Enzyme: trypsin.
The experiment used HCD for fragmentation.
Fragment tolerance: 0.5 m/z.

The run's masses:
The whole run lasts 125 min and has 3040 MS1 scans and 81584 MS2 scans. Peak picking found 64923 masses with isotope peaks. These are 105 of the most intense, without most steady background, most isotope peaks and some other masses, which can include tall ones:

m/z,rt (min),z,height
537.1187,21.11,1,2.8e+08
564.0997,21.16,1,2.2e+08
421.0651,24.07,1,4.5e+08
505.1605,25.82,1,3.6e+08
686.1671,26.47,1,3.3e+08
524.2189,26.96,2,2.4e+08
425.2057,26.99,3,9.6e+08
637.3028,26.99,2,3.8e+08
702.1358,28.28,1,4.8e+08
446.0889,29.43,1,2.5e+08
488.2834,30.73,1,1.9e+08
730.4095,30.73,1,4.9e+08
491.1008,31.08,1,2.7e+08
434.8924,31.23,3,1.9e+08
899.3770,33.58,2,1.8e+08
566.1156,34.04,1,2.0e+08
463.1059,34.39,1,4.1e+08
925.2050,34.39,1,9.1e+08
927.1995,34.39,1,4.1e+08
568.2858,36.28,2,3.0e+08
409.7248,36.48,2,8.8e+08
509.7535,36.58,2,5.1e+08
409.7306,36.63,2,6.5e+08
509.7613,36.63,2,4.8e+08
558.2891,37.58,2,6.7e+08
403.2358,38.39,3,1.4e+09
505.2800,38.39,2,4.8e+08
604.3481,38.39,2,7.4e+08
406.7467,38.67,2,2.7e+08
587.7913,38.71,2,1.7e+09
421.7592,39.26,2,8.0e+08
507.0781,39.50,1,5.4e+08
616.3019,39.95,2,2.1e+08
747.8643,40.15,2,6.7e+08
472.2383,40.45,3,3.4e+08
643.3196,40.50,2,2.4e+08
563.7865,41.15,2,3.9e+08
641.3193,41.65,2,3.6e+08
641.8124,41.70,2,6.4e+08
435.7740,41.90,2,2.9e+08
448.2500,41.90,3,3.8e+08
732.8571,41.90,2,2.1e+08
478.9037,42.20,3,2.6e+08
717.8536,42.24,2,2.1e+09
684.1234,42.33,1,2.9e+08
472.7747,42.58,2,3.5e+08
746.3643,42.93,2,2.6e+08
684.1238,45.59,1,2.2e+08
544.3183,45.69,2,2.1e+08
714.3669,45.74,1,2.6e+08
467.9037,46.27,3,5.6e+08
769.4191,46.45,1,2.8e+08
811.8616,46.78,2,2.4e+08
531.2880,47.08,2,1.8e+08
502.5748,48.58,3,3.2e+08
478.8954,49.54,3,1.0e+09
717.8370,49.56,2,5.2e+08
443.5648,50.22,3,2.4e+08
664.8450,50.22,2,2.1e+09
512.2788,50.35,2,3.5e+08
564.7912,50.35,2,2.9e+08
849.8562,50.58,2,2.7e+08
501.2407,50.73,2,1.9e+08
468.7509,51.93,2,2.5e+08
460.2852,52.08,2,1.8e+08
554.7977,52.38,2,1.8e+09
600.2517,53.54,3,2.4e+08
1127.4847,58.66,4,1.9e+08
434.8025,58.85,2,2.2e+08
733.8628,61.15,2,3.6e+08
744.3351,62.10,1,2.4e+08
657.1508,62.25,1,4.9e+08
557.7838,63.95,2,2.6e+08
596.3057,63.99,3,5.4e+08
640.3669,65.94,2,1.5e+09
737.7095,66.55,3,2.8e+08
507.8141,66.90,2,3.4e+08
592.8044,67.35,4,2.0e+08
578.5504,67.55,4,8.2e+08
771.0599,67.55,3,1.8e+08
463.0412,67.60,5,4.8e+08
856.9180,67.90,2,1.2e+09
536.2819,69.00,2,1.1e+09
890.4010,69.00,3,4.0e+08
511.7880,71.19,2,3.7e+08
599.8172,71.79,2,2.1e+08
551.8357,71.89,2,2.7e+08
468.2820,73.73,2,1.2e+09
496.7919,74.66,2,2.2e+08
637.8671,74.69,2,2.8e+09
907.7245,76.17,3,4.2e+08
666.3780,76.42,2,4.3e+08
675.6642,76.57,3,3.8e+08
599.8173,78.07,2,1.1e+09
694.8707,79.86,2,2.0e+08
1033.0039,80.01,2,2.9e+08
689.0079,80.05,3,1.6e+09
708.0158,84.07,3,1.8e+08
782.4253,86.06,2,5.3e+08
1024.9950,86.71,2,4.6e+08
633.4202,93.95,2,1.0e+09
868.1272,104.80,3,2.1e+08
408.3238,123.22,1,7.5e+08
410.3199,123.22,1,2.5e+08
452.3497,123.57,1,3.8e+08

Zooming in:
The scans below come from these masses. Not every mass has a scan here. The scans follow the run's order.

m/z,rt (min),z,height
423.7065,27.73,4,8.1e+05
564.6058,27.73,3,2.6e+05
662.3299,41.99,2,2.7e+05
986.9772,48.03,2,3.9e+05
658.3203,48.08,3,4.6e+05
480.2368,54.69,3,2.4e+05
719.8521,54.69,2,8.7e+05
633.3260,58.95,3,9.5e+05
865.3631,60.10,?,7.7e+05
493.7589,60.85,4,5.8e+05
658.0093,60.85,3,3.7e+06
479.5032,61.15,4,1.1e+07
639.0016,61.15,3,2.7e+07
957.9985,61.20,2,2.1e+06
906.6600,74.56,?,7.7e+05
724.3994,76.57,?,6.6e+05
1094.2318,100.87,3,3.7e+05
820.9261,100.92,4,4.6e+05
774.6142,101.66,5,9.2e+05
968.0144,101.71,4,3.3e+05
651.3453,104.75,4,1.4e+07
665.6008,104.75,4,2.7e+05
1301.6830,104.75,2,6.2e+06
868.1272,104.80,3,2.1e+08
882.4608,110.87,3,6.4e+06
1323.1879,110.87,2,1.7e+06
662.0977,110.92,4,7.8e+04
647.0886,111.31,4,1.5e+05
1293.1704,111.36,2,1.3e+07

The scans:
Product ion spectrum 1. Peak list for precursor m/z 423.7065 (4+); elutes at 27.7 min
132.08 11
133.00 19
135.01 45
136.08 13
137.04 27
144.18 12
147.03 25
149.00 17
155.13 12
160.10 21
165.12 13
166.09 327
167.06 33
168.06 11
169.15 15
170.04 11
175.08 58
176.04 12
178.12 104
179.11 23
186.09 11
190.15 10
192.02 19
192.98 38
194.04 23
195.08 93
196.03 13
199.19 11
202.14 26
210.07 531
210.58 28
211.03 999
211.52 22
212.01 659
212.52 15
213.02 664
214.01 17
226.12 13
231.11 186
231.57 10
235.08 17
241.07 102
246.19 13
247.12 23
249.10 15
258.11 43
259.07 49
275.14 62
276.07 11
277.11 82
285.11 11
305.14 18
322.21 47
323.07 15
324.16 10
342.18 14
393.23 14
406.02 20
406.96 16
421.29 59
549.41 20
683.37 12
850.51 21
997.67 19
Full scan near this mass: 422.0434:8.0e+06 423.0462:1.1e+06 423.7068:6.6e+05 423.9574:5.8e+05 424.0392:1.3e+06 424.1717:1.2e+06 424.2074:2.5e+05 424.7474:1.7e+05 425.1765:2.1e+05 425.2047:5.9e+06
Marked peaks:
175.08	y1
322.21	y2
421.29	y3
211.03	y3++
549.41	y4
850.51	y7
275.14	b2
247.12	a2
Peptide candidates:
- HHPGEHFEGDKVFR (high, 99%)

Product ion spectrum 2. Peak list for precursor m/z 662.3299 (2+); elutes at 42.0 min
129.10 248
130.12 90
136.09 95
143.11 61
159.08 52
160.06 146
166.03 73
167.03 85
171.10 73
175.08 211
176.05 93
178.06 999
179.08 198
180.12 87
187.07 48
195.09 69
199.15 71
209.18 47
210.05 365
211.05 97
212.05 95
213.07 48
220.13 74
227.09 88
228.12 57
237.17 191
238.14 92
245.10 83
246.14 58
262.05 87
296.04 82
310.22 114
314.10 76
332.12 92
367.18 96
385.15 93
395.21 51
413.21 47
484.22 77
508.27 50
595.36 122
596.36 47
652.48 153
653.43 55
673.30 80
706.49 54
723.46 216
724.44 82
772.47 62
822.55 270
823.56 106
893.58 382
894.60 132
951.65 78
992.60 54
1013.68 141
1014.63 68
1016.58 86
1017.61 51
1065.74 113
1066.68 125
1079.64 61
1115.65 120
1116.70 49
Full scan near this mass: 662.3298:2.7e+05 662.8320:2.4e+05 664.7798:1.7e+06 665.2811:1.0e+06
Marked peaks:
175.08	y1
508.27	y4
595.36	y5
723.46	y6
822.55	y7
893.58	y8
992.60	y9
1079.64	y10
245.10	b2
332.12	b3
706.49	y6-NH3
227.09	b2-H2O
314.10	b3-H2O
413.21	b4-H2O
484.22	b5-H2O
136.09	imm Y
596.36	y5 M+1
724.44	y6 M+1
823.56	y7 M+1
894.60	y8 M+1
Peptide candidates:
- EDSVAVQSYVAR (high, 99%)

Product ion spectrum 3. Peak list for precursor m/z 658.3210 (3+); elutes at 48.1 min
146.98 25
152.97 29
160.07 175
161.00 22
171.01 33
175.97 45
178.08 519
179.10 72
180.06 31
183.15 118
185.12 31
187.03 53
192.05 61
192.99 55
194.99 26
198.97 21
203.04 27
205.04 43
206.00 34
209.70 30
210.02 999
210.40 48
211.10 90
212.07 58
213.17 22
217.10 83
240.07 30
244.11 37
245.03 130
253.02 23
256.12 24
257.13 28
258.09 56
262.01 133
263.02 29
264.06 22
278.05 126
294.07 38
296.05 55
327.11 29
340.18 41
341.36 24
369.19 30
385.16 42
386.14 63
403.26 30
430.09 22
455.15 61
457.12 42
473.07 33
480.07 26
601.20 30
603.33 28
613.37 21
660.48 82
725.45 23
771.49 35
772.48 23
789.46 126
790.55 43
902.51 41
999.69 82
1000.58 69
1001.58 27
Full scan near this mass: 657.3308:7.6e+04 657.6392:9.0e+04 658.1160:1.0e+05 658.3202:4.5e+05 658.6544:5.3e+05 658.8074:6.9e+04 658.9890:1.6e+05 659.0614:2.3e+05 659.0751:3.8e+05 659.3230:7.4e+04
Marked peaks:
403.26	y3
603.33	y5
660.48	y6
789.46	y7
902.51	y8
999.69	y9
245.03	b2
601.20	b5
771.49	y7-H2O
340.18	b3-H2O
217.10	a2
790.55	y7 M+1
Peptide candidates:
- DEIDQQSSAPLEGSLQQK (high, 99%)

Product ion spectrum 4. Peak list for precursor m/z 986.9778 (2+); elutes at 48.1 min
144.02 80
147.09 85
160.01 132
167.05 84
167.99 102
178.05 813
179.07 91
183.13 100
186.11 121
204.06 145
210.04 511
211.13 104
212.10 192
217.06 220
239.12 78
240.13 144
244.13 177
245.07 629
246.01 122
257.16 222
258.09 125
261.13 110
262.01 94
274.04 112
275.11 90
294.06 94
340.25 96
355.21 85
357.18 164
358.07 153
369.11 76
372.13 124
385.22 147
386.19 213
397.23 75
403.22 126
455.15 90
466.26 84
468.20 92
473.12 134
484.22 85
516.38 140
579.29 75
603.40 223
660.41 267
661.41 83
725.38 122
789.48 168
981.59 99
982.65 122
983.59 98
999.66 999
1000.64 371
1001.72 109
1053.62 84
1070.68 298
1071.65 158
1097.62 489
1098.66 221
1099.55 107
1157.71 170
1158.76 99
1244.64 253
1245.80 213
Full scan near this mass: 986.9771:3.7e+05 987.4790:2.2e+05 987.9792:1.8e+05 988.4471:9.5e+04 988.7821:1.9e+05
Same neutral mass as scan 3, in a different charge state and at about the same time. Shared peaks include that scan's b2, y3, y5, y6, y7 and y9.
Marked peaks:
147.09	y1
403.22	y3
516.38	y4
603.40	y5
660.41	y6
789.48	y7
999.66	y9
1070.68	y10
1157.71	y11
579.29	y11++
1244.64	y12
245.07	b2
473.12	b4
257.16	y2-H2O
385.22	y3-H2O
981.59	y9-H2O
340.25	b3-H2O
455.15	b4-H2O
217.06	a2
661.41	y6 M+1
1000.64	y9 M+1
1071.65	y10 M+1
1158.76	y11 M+1
1245.80	y12 M+1
Peptide candidates:
- DEIDQQSSAPLEGSLQQK (high, 99%)

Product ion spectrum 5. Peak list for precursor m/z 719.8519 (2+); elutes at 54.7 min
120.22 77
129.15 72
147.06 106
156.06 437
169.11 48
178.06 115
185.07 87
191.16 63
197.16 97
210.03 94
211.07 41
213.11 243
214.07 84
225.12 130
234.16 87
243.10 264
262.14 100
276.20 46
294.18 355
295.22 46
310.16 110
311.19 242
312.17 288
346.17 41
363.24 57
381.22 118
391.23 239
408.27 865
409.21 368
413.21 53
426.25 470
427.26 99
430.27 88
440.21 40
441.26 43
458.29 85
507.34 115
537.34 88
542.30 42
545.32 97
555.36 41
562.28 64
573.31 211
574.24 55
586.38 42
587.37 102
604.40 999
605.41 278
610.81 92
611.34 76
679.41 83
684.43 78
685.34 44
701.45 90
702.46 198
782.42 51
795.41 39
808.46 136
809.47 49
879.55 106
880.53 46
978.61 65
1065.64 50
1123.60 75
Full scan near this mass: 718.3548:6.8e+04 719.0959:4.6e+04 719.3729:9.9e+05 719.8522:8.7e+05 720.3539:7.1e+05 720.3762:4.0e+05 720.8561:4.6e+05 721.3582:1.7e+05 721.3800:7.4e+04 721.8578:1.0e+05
Marked peaks:
156.06	y1
243.10	y2
542.30	y5
684.43	y7
1123.60	y11
562.28	y11++
610.81	y12++
225.12	y2-H2O
795.41	y8-NH3
808.46	b8-H2O
879.55	b9-H2O
191.16	a2
685.34	y7 M+1
Peptide candidates:
- FAPPDVQAAEAVSH (fairly high, 90%)

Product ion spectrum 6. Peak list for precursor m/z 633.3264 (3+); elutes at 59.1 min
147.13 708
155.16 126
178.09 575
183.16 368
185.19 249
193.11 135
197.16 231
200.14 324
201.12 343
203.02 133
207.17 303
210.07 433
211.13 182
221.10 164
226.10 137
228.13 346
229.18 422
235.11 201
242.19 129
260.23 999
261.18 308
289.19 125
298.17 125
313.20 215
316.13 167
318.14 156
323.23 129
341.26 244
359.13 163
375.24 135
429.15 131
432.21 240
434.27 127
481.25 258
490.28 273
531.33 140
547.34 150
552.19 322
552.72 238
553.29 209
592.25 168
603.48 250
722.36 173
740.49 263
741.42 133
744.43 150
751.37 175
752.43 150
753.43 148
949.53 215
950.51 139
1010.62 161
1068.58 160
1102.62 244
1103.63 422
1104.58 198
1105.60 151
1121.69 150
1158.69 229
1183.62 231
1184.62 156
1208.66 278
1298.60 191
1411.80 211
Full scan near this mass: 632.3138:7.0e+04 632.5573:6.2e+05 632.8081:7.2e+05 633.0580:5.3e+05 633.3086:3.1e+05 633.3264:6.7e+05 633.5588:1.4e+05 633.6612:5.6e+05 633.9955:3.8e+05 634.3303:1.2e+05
Marked peaks:
147.13	y1
260.23	y2
375.24	y3
490.28	y4
603.48	y5
740.49	y6
1121.69	y10
1208.66	y11
228.13	b2
341.26	b3
1158.69	b11
242.19	y2-H2O
949.53	y8-H2O
200.14	a2
313.20	a3
323.23	b3-H2O or y8+++
741.42	y6 M+1
950.51	y8-H2O M+1
Peptide candidates:
- KVLDSFSN[Ammonia-loss]GVQHLDDLK (low, 45%)
- KVLDSFSNGVQ[Ammonia-loss]HLDDLK (very low, 25%)
Same sequence; the site is what is uncertain.

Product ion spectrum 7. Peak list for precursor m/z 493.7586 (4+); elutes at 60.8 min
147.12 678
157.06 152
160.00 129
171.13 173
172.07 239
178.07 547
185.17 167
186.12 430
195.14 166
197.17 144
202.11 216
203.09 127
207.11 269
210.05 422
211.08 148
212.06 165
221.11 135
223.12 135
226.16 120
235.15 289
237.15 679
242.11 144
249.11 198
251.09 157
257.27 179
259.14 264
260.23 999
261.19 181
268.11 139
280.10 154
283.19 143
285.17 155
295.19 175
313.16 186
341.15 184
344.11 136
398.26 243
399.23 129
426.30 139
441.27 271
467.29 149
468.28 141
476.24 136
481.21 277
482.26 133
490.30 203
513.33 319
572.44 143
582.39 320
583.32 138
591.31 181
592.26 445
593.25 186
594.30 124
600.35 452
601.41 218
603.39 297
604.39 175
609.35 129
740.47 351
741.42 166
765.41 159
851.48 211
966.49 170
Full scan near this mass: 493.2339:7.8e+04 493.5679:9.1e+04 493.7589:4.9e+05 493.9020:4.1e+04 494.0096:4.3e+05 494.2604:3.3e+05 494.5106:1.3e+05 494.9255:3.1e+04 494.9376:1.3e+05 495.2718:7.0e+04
Marked peaks:
147.12	y1
260.23	y2
490.30	y4
603.39	y5
740.47	y6
186.12	b1
285.17	b2
398.26	b3
513.33	b4
600.35	b5
851.48	y7-NH3
582.39	b5-H2O
257.27	a2 or b4++
601.41	b5 M+1
741.42	y6 M+1
Peptide candidates:
- [Carbamidomethyl]-KVLDSFSNGVQHLDDLK (medium, 70%)

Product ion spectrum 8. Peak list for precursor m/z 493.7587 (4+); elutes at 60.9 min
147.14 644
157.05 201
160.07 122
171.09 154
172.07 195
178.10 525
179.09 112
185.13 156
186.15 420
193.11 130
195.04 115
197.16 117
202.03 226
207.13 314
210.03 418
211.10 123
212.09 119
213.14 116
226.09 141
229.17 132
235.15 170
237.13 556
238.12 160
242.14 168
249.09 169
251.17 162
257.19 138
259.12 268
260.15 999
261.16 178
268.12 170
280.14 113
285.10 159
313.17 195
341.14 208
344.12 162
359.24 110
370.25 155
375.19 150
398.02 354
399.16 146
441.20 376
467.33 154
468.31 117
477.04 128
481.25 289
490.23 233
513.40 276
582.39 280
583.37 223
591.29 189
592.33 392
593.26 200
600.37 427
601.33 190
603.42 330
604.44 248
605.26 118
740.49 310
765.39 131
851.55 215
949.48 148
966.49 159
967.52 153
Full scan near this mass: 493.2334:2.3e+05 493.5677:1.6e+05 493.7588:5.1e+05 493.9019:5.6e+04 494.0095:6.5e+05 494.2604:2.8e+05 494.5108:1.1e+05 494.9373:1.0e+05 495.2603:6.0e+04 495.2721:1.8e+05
Marked peaks:
147.14	y1
260.15	y2
375.19	y3
490.23	y4
603.42	y5
740.49	y6
186.15	b1
285.10	b2
513.40	b4
600.37	b5
582.39	b5-H2O
370.25	a3
257.19	a2 or b4++
601.33	b5 M+1
Peptide candidates:
- [Carbamidomethyl]-KVLDSFSNGVQHLDDLK (medium, 70%)

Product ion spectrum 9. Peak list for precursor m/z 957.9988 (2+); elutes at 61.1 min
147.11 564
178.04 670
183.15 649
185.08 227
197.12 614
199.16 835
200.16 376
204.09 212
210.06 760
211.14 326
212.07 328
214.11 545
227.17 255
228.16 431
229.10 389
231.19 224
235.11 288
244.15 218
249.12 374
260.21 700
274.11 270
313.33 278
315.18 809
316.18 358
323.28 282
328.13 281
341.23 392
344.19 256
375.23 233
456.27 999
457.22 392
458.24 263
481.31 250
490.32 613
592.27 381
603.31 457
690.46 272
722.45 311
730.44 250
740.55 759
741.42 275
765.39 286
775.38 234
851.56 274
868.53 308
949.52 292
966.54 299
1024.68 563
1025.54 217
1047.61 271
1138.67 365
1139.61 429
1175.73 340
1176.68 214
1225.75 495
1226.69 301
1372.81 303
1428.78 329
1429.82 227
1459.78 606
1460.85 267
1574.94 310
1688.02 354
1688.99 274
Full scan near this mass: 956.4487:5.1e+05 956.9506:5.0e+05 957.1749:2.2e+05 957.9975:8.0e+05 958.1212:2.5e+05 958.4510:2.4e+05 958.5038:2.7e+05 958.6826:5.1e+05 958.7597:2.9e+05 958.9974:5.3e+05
Marked peaks:
147.11	y1
260.21	y2
375.23	y3
490.32	y4
603.31	y5
740.55	y6
868.53	y7
1024.68	y9
1138.67	y10
1225.75	y11
1372.81	y12
1459.78	y13
730.44	y13++
1574.94	y14
1688.02	y15
228.16	b2
341.23	b3
456.27	b4
690.46	b6
1047.61	b10
1175.73	b11
851.56	y7-NH3
323.28	b3-H2O
313.33	a3
457.22	b4 M+1
741.42	y6 M+1
1025.54	y9 M+1
1176.68	b11 M+1
1226.69	y11 M+1
1460.85	y13 M+1
1688.99	y15 M+1
Peptide candidates:
- KVLDSFSNGVQHLDDLK (high, 99%)

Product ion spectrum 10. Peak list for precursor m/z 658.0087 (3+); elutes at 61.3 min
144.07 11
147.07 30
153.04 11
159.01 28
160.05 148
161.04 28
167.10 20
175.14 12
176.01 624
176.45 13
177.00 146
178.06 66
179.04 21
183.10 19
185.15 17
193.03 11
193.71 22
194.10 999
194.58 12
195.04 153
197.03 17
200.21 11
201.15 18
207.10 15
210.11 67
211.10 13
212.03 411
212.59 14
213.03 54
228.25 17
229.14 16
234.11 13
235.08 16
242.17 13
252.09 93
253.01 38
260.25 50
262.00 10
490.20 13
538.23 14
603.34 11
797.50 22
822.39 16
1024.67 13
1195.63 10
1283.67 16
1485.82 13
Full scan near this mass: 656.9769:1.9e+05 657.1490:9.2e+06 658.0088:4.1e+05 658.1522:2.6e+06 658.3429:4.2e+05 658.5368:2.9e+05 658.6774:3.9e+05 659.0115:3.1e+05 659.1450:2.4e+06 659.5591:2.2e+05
Marked peaks:
147.07	y1
260.25	y2
797.50	y6
1195.63	y10
210.11	b2-H2O
Peptide candidates:
- KVLDSFSNGVQH[Carbamidomethyl]LDDLK (low, 40%)

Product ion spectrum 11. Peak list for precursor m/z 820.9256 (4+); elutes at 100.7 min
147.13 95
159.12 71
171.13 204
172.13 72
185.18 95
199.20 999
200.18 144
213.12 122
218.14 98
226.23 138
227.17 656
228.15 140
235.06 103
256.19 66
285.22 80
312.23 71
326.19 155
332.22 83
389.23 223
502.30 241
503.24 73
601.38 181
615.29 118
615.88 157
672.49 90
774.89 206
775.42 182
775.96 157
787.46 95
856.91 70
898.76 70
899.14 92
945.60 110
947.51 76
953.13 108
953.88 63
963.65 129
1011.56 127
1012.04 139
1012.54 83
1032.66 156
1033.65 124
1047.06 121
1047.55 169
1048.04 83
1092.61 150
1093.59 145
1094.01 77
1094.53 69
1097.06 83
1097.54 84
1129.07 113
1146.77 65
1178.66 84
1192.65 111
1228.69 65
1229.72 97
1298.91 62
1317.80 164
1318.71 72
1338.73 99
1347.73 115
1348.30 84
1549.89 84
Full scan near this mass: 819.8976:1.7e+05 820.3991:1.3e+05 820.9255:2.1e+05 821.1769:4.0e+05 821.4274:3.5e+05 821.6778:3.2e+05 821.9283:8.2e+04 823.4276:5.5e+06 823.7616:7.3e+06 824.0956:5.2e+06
Marked peaks:
147.13	y1
218.14	y2
332.22	y3
389.23	y4
502.30	y5
601.38	y6
672.49	y7
787.46	y8
945.60	y10
1032.66	y11
1317.80	y14
1298.91	y23++
898.76	y24+++
953.13	y25+++
227.17	b2
326.19	b3
856.91	y17-H2O++
199.20	a2
1228.69	a10
159.12	imm W
503.24	y5 M+1
1033.65	y11 M+1
1318.71	y14 M+1
Peptide candidates:
- LLVVYPWTQRFFEHFGDLSSADAVLGNAK (high, 99%)

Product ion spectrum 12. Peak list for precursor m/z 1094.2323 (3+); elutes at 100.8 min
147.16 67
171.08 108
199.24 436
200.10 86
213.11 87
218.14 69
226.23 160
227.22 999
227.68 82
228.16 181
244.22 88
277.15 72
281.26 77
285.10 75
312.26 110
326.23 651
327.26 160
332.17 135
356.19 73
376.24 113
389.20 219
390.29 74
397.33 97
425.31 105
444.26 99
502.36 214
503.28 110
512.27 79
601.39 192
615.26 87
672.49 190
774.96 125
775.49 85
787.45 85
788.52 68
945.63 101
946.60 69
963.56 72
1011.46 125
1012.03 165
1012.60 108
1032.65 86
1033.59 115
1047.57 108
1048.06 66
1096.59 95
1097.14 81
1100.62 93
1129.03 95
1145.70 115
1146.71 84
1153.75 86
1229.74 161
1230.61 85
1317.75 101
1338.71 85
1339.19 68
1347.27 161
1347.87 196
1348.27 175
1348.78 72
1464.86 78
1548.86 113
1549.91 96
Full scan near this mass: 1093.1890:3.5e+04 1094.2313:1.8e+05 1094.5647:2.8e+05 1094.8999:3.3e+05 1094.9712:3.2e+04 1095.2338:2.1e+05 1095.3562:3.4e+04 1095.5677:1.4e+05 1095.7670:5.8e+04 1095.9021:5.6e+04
Same neutral mass as scan 11, at another charge and at about the same time. Recurring here: scan 11's y4, y5, y6, y7, y8, y10, y11 and y14.
Marked peaks:
147.16	y1
218.14	y2
332.17	y3
389.20	y4
502.36	y5
601.39	y6
672.49	y7
787.45	y8
945.63	y10
1032.65	y11
1145.70	y12
1317.75	y14
1464.86	y15
1347.27	y24++
227.22	b2
326.23	b3
425.31	b4
1100.62	b9
1011.46	b16++
199.24	a2
397.33	a4
390.29	y4 M+1
946.60	y10 M+1
1146.71	y12 M+1
Peptide candidates:
- LLVVYPWTQRFFEHFGDLSSADAVLGNAK (high, 99%)

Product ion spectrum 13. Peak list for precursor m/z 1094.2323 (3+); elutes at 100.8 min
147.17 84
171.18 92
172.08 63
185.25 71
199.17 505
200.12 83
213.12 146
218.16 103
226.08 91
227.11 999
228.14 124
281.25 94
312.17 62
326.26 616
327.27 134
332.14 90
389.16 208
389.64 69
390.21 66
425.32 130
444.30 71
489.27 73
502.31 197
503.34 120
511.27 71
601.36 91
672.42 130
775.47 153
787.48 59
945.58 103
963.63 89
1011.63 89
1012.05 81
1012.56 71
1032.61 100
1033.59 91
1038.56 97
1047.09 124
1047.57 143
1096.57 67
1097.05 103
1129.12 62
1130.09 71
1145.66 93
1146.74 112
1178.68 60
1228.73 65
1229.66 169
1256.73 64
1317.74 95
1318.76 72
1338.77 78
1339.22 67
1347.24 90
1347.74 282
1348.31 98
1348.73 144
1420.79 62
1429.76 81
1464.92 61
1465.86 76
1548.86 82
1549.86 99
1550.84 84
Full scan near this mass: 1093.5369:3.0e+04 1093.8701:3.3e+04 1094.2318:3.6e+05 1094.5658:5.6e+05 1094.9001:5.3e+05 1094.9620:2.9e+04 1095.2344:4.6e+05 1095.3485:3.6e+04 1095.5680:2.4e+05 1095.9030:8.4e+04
The same precursor as scan 12 and at about the same time. The peaks in common include that scan's y7, y8, y10, y11, y12, y14, y15 and y24++.
Marked peaks:
147.17	y1
218.16	y2
332.14	y3
389.16	y4
502.31	y5
601.36	y6
672.42	y7
787.48	y8
945.58	y10
1032.61	y11
1145.66	y12
1317.74	y14
1464.92	y15
1347.24	y24++
227.11	b2
326.26	b3
425.32	b4
1256.73	b10
199.17	a2
1228.73	a10
1318.76	y14 M+1
Peptide candidates:
- LLVVYPWTQRFFEHFGDLSSADAVLGNAK (high, 99%)

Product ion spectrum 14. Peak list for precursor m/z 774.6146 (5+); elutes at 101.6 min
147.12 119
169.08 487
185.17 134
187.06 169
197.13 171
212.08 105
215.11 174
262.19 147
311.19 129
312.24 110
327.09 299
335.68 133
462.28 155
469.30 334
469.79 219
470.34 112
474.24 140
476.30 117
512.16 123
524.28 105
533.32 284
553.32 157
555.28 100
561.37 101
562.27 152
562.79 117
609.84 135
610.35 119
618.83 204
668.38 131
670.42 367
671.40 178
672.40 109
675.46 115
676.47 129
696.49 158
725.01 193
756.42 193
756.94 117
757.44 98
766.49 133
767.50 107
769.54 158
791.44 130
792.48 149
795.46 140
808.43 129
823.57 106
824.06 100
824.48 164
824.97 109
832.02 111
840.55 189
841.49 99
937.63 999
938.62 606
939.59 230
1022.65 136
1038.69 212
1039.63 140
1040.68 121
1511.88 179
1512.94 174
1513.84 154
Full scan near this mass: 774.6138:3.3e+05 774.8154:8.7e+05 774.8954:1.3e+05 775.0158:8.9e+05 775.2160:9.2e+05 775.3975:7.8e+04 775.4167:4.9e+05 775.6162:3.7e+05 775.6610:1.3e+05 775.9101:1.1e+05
Marked peaks:
147.12	y1
262.19	y2
462.28	y4
533.32	y5
670.42	y6
769.54	y7
840.55	y8
937.63	y9
469.30	y9++
1038.69	y10
1511.88	y14
756.42	y14++
215.11	b2
832.02	b15++
197.13	b2-H2O
671.40	y6 M+1
841.49	y8 M+1
938.62	y9 M+1
1039.63	y10 M+1
1512.94	y14 M+1
Peptide candidates:
- VDPVNFKLLSHSLLVTLAC[Carbamidomethyl]HLPNDFTPAVHASLDK (fairly high, 90%)

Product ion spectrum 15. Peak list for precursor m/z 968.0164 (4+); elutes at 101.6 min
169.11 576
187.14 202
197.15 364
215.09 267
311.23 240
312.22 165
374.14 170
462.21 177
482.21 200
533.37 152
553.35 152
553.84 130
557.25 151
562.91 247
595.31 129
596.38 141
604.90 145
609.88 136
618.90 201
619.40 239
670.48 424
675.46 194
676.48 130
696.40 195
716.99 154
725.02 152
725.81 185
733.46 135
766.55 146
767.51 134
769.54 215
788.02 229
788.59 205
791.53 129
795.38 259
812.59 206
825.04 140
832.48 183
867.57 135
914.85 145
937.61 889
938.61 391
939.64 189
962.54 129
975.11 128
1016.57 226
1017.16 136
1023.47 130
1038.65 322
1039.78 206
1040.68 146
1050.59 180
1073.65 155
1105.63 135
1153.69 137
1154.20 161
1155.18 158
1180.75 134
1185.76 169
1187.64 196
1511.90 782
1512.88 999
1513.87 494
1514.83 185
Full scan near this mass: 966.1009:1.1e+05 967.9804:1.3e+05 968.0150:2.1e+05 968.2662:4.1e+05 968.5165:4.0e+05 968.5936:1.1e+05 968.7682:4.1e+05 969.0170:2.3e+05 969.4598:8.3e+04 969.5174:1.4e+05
The same neutral mass as scan 14, in a different charge state and at about the same time. Shared peaks include that scan's b2, y4, y5, y6, y7, y9, y10 and y14.
Marked peaks:
462.21	y4
533.37	y5
670.48	y6
769.54	y7
937.61	y9
1038.65	y10
1185.76	y11
1511.90	y14
1153.69	y21++
215.09	b2
197.15	b2-H2O
187.14	a2
938.61	y9 M+1
1039.78	y10 M+1
Peptide candidates:
- VDPVNFKLLSHSLLVTLAC[Carbamidomethyl]HLPNDFTPAVHASLDK (high, 99%)

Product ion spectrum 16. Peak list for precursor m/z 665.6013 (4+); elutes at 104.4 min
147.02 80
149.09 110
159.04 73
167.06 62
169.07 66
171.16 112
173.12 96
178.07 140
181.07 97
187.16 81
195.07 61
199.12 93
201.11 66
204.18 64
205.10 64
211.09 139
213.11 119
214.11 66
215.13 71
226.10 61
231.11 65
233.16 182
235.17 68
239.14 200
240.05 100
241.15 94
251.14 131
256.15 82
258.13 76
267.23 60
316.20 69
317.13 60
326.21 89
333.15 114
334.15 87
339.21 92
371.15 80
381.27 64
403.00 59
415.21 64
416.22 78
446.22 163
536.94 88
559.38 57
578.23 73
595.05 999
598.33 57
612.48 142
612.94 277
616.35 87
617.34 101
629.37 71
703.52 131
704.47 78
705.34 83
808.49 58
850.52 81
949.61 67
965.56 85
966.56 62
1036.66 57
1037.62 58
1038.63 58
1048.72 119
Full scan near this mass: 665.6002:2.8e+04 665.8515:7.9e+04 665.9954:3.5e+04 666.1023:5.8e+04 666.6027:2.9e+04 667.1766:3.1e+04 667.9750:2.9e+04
Marked peaks:
147.02	y1
333.15	y2
167.06	y2++
446.22	y3
559.38	y4
616.35	y5
703.52	y6
850.52	y7
965.56	y8
178.07	b3++
316.20	y2-NH3
239.14	b2-H2O
578.23	b5-NH3
808.49	b7-NH3
326.21	a3
966.56	y8 M+1
Peptide candidates:
- QKPQITEEQLETVVADFSGLLE[Carbamidomethyl]K (low, 60%)
- QKPQITEEQLETVVADFSGLLEK[Carbamidomethyl] (very low, 15%)
Same sequence; the site is what is uncertain.

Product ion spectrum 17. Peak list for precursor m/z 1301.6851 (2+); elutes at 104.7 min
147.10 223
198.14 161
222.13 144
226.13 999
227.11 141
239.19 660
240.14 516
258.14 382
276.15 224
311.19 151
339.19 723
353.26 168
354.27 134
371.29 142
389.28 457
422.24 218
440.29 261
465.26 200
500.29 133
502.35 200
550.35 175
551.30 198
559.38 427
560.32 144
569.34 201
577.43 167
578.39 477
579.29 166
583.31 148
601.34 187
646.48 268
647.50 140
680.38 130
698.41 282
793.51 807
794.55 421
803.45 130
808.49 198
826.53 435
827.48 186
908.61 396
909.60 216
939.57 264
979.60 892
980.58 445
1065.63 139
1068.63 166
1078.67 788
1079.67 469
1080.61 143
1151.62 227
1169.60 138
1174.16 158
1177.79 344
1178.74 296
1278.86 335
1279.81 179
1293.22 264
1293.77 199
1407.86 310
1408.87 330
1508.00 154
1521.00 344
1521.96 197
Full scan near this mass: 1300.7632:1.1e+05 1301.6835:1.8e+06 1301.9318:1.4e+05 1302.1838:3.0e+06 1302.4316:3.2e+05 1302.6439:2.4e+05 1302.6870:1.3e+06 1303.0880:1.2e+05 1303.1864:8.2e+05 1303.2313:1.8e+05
Marked peaks:
147.10	y1
276.15	y2
389.28	y3
502.35	y4
559.38	y5
646.48	y6
793.51	y7
908.61	y8
979.60	y9
1078.67	y10
1177.79	y11
1278.86	y12
1407.86	y13
1521.00	y14
354.27	b3
371.29	y3-H2O
239.19	b2-H2O
465.26	b4-NH3
577.43	b5-H2O
578.39	b5-NH3
808.49	b7-NH3
1065.63	b9-NH3
560.32	y5 M+1
579.29	b5-NH3 M+1
647.50	y6 M+1
794.55	y7 M+1
909.60	y8 M+1
980.58	y9 M+1
1079.67	y10 M+1
1279.81	y12 M+1
1521.96	y14 M+1
Peptide candidates:
- QKPQITEEQLETVVADFSGLLEK (high, 99%)

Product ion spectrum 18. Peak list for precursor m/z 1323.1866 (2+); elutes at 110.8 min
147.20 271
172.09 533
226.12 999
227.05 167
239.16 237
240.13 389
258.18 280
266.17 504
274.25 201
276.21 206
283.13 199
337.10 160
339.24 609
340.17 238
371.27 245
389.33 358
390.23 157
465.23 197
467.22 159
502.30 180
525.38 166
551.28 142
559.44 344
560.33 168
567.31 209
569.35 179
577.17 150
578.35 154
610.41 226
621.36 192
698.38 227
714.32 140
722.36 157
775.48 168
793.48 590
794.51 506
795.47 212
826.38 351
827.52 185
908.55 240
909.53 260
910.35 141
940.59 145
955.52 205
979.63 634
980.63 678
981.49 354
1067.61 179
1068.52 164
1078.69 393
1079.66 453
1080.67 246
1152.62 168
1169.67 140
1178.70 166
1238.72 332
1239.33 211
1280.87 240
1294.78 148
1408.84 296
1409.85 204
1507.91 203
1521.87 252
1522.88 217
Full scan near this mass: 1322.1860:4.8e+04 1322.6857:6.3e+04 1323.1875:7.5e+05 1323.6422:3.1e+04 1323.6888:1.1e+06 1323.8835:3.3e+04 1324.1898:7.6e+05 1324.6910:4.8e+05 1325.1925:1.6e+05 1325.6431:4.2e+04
Marked peaks:
147.20	y1
276.21	y2
389.33	y3
502.30	y4
559.44	y5
793.48	y7
908.55	y8
979.63	y9
1078.69	y10
172.09	b1
525.38	b4
1238.72	b10
258.18	y2-H2O
371.27	y3-H2O
775.48	y7-H2O
283.13	b2-NH3
621.36	b5-NH3
722.36	b6-NH3
980.63	b8-NH3
610.41	a5
560.33	y5 M+1
981.49	b8-NH3 M+1
Peptide candidates:
- [Carbamyl]-QKPQITEEQLETVVADFSGLLEK (very low, 30%)

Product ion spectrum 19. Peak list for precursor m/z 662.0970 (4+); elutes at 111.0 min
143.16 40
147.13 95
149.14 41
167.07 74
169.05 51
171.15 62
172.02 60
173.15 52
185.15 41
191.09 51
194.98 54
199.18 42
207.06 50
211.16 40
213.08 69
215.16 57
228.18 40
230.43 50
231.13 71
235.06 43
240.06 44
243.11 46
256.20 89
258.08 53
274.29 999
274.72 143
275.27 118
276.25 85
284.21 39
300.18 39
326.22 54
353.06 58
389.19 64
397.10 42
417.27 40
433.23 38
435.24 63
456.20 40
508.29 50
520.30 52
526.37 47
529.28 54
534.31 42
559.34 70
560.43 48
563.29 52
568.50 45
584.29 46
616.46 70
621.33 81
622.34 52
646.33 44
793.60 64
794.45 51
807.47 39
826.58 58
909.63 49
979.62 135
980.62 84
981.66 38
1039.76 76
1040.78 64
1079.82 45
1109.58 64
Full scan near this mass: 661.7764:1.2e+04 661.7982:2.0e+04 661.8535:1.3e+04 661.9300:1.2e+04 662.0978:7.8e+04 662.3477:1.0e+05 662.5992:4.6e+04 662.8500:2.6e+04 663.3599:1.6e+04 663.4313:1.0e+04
Relative to scan 17, this peptide measures about 43.00 Da heavier. Recurring here: scan 17's y1, y3, y5, y6, y7 and y9.
Marked peaks:
147.13	y1
389.19	y3
559.34	y5
646.33	y6
793.60	y7
979.62	y9
300.18	b2
508.29	b4-NH3
621.33	b5-NH3
980.62	y9 M+1
Peptide candidates:
- [Carbamyl]-QKPQITEEQLETVVADFSGLLEK (fairly high, 85%)

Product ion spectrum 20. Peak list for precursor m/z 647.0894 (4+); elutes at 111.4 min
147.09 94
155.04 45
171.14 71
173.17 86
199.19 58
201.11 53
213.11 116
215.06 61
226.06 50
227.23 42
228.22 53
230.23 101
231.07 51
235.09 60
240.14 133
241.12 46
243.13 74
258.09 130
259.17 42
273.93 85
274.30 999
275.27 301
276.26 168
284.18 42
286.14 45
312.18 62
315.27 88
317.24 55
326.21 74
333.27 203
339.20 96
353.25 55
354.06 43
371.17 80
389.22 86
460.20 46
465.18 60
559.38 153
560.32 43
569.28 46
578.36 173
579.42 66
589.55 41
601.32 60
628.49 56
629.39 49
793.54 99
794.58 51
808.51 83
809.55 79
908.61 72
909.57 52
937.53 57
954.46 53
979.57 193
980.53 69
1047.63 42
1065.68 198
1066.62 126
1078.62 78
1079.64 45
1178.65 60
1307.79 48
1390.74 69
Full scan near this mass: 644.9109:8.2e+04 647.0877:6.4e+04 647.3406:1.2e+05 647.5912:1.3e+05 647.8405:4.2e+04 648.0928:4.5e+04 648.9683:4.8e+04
Relative to scan 17, the neutral mass is about 17.03 Da lighter. Recurring here: scan 17's y1, y3, y5, y7, y8, y9 and y10.
Marked peaks:
147.09	y1
389.22	y3
559.38	y5
793.54	y7
908.61	y8
979.57	y9
1078.62	y10
589.55	y11++
240.14	b2
465.18	b4
578.36	b5
808.51	b7
937.53	b8
1065.68	b9
1178.65	b10
1307.79	b11
258.09	y2-H2O
371.17	y3-H2O
628.49	y6-H2O
1047.63	b9-H2O
579.42	b5 M+1
794.58	y7 M+1
909.57	y8 M+1
980.53	y9 M+1
1066.62	b9 M+1
1079.64	y10 M+1
Peptide candidates:
- [Gln->pyro-Glu]-QKPQITEEQLETVVADFSGLLEK (high, 99%)

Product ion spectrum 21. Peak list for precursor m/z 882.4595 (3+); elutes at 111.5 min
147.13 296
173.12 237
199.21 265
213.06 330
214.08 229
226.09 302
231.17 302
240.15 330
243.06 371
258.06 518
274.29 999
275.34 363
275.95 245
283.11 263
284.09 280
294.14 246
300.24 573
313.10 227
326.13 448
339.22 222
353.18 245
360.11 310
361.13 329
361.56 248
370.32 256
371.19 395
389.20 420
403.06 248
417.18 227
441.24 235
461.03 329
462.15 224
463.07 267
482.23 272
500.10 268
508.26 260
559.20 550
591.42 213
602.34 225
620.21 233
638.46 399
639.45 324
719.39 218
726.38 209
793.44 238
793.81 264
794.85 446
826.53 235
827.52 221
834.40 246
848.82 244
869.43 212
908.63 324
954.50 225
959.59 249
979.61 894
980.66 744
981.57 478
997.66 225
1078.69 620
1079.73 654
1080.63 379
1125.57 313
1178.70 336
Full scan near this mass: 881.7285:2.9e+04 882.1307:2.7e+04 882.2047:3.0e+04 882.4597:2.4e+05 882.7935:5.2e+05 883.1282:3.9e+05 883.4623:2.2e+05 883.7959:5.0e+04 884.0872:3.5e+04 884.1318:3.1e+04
The same neutral mass as scan 19, in a different charge state. Shared peaks include that scan's b2, y1, y3, y7 and y9.
Marked peaks:
147.13	y1
389.20	y3
793.44	y7
908.63	y8
979.61	y9
1078.69	y10
300.24	b2
199.21	b3++
638.46	b5
370.32	b6++
997.66	b8
620.21	b10++
834.40	b14++
869.43	b15++
508.26	b4-NH3
1125.57	b9 or y20++
Peptide candidates:
- [Carbamyl]-QKPQITEEQLETVVADFSGLLEK (fairly high, 90%)

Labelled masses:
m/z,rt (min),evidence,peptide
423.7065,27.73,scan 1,HHPGEHFEGDKVFR
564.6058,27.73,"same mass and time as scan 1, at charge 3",HHPGEHFEGDKVFR
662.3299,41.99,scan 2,EDSVAVQSYVAR
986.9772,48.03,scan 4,DEIDQQSSAPLEGSLQQK
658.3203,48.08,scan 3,DEIDQQSSAPLEGSLQQK
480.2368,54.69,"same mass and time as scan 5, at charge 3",FAPPDVQAAEAVSH
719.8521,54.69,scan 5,FAPPDVQAAEAVSH
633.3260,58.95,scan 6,KVLDSFSN[Ammonia-loss]GVQHLDDLK (only a guess)
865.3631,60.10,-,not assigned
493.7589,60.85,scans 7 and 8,[Carbamidomethyl]-KVLDSFSNGVQHLDDLK (uncertain)
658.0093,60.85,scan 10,KVLDSFSNGVQH[Carbamidomethyl]LDDLK (only a guess)
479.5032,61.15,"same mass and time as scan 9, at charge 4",KVLDSFSNGVQHLDDLK
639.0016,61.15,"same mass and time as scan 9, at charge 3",KVLDSFSNGVQHLDDLK
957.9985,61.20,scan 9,KVLDSFSNGVQHLDDLK
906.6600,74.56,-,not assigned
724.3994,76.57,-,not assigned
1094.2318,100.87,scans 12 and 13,LLVVYPWTQRFFEHFGDLSSADAVLGNAK
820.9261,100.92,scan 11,LLVVYPWTQRFFEHFGDLSSADAVLGNAK
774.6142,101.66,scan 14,VDPVNFKLLSHSLLVTLAC[Carbamidomethyl]HLPNDFTPAVHASLDK
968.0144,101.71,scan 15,VDPVNFKLLSHSLLVTLAC[Carbamidomethyl]HLPNDFTPAVHASLDK
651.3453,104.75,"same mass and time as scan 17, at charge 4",QKPQITEEQLETVVADFSGLLEK
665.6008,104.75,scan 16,QKPQITEEQLETVVADFSGLLE[Carbamidomethyl]K (uncertain)
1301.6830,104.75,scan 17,QKPQITEEQLETVVADFSGLLEK
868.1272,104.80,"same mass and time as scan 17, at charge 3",QKPQITEEQLETVVADFSGLLEK
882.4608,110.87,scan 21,[Carbamyl]-QKPQITEEQLETVVADFSGLLEK
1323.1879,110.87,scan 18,[Carbamyl]-QKPQITEEQLETVVADFSGLLEK (only a guess)
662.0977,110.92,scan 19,[Carbamyl]-QKPQITEEQLETVVADFSGLLEK
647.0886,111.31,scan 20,[Gln->pyro-Glu]-QKPQITEEQLETVVADFSGLLEK
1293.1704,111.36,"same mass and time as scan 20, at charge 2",[Gln->pyro-Glu]-QKPQITEEQLETVVADFSGLLEK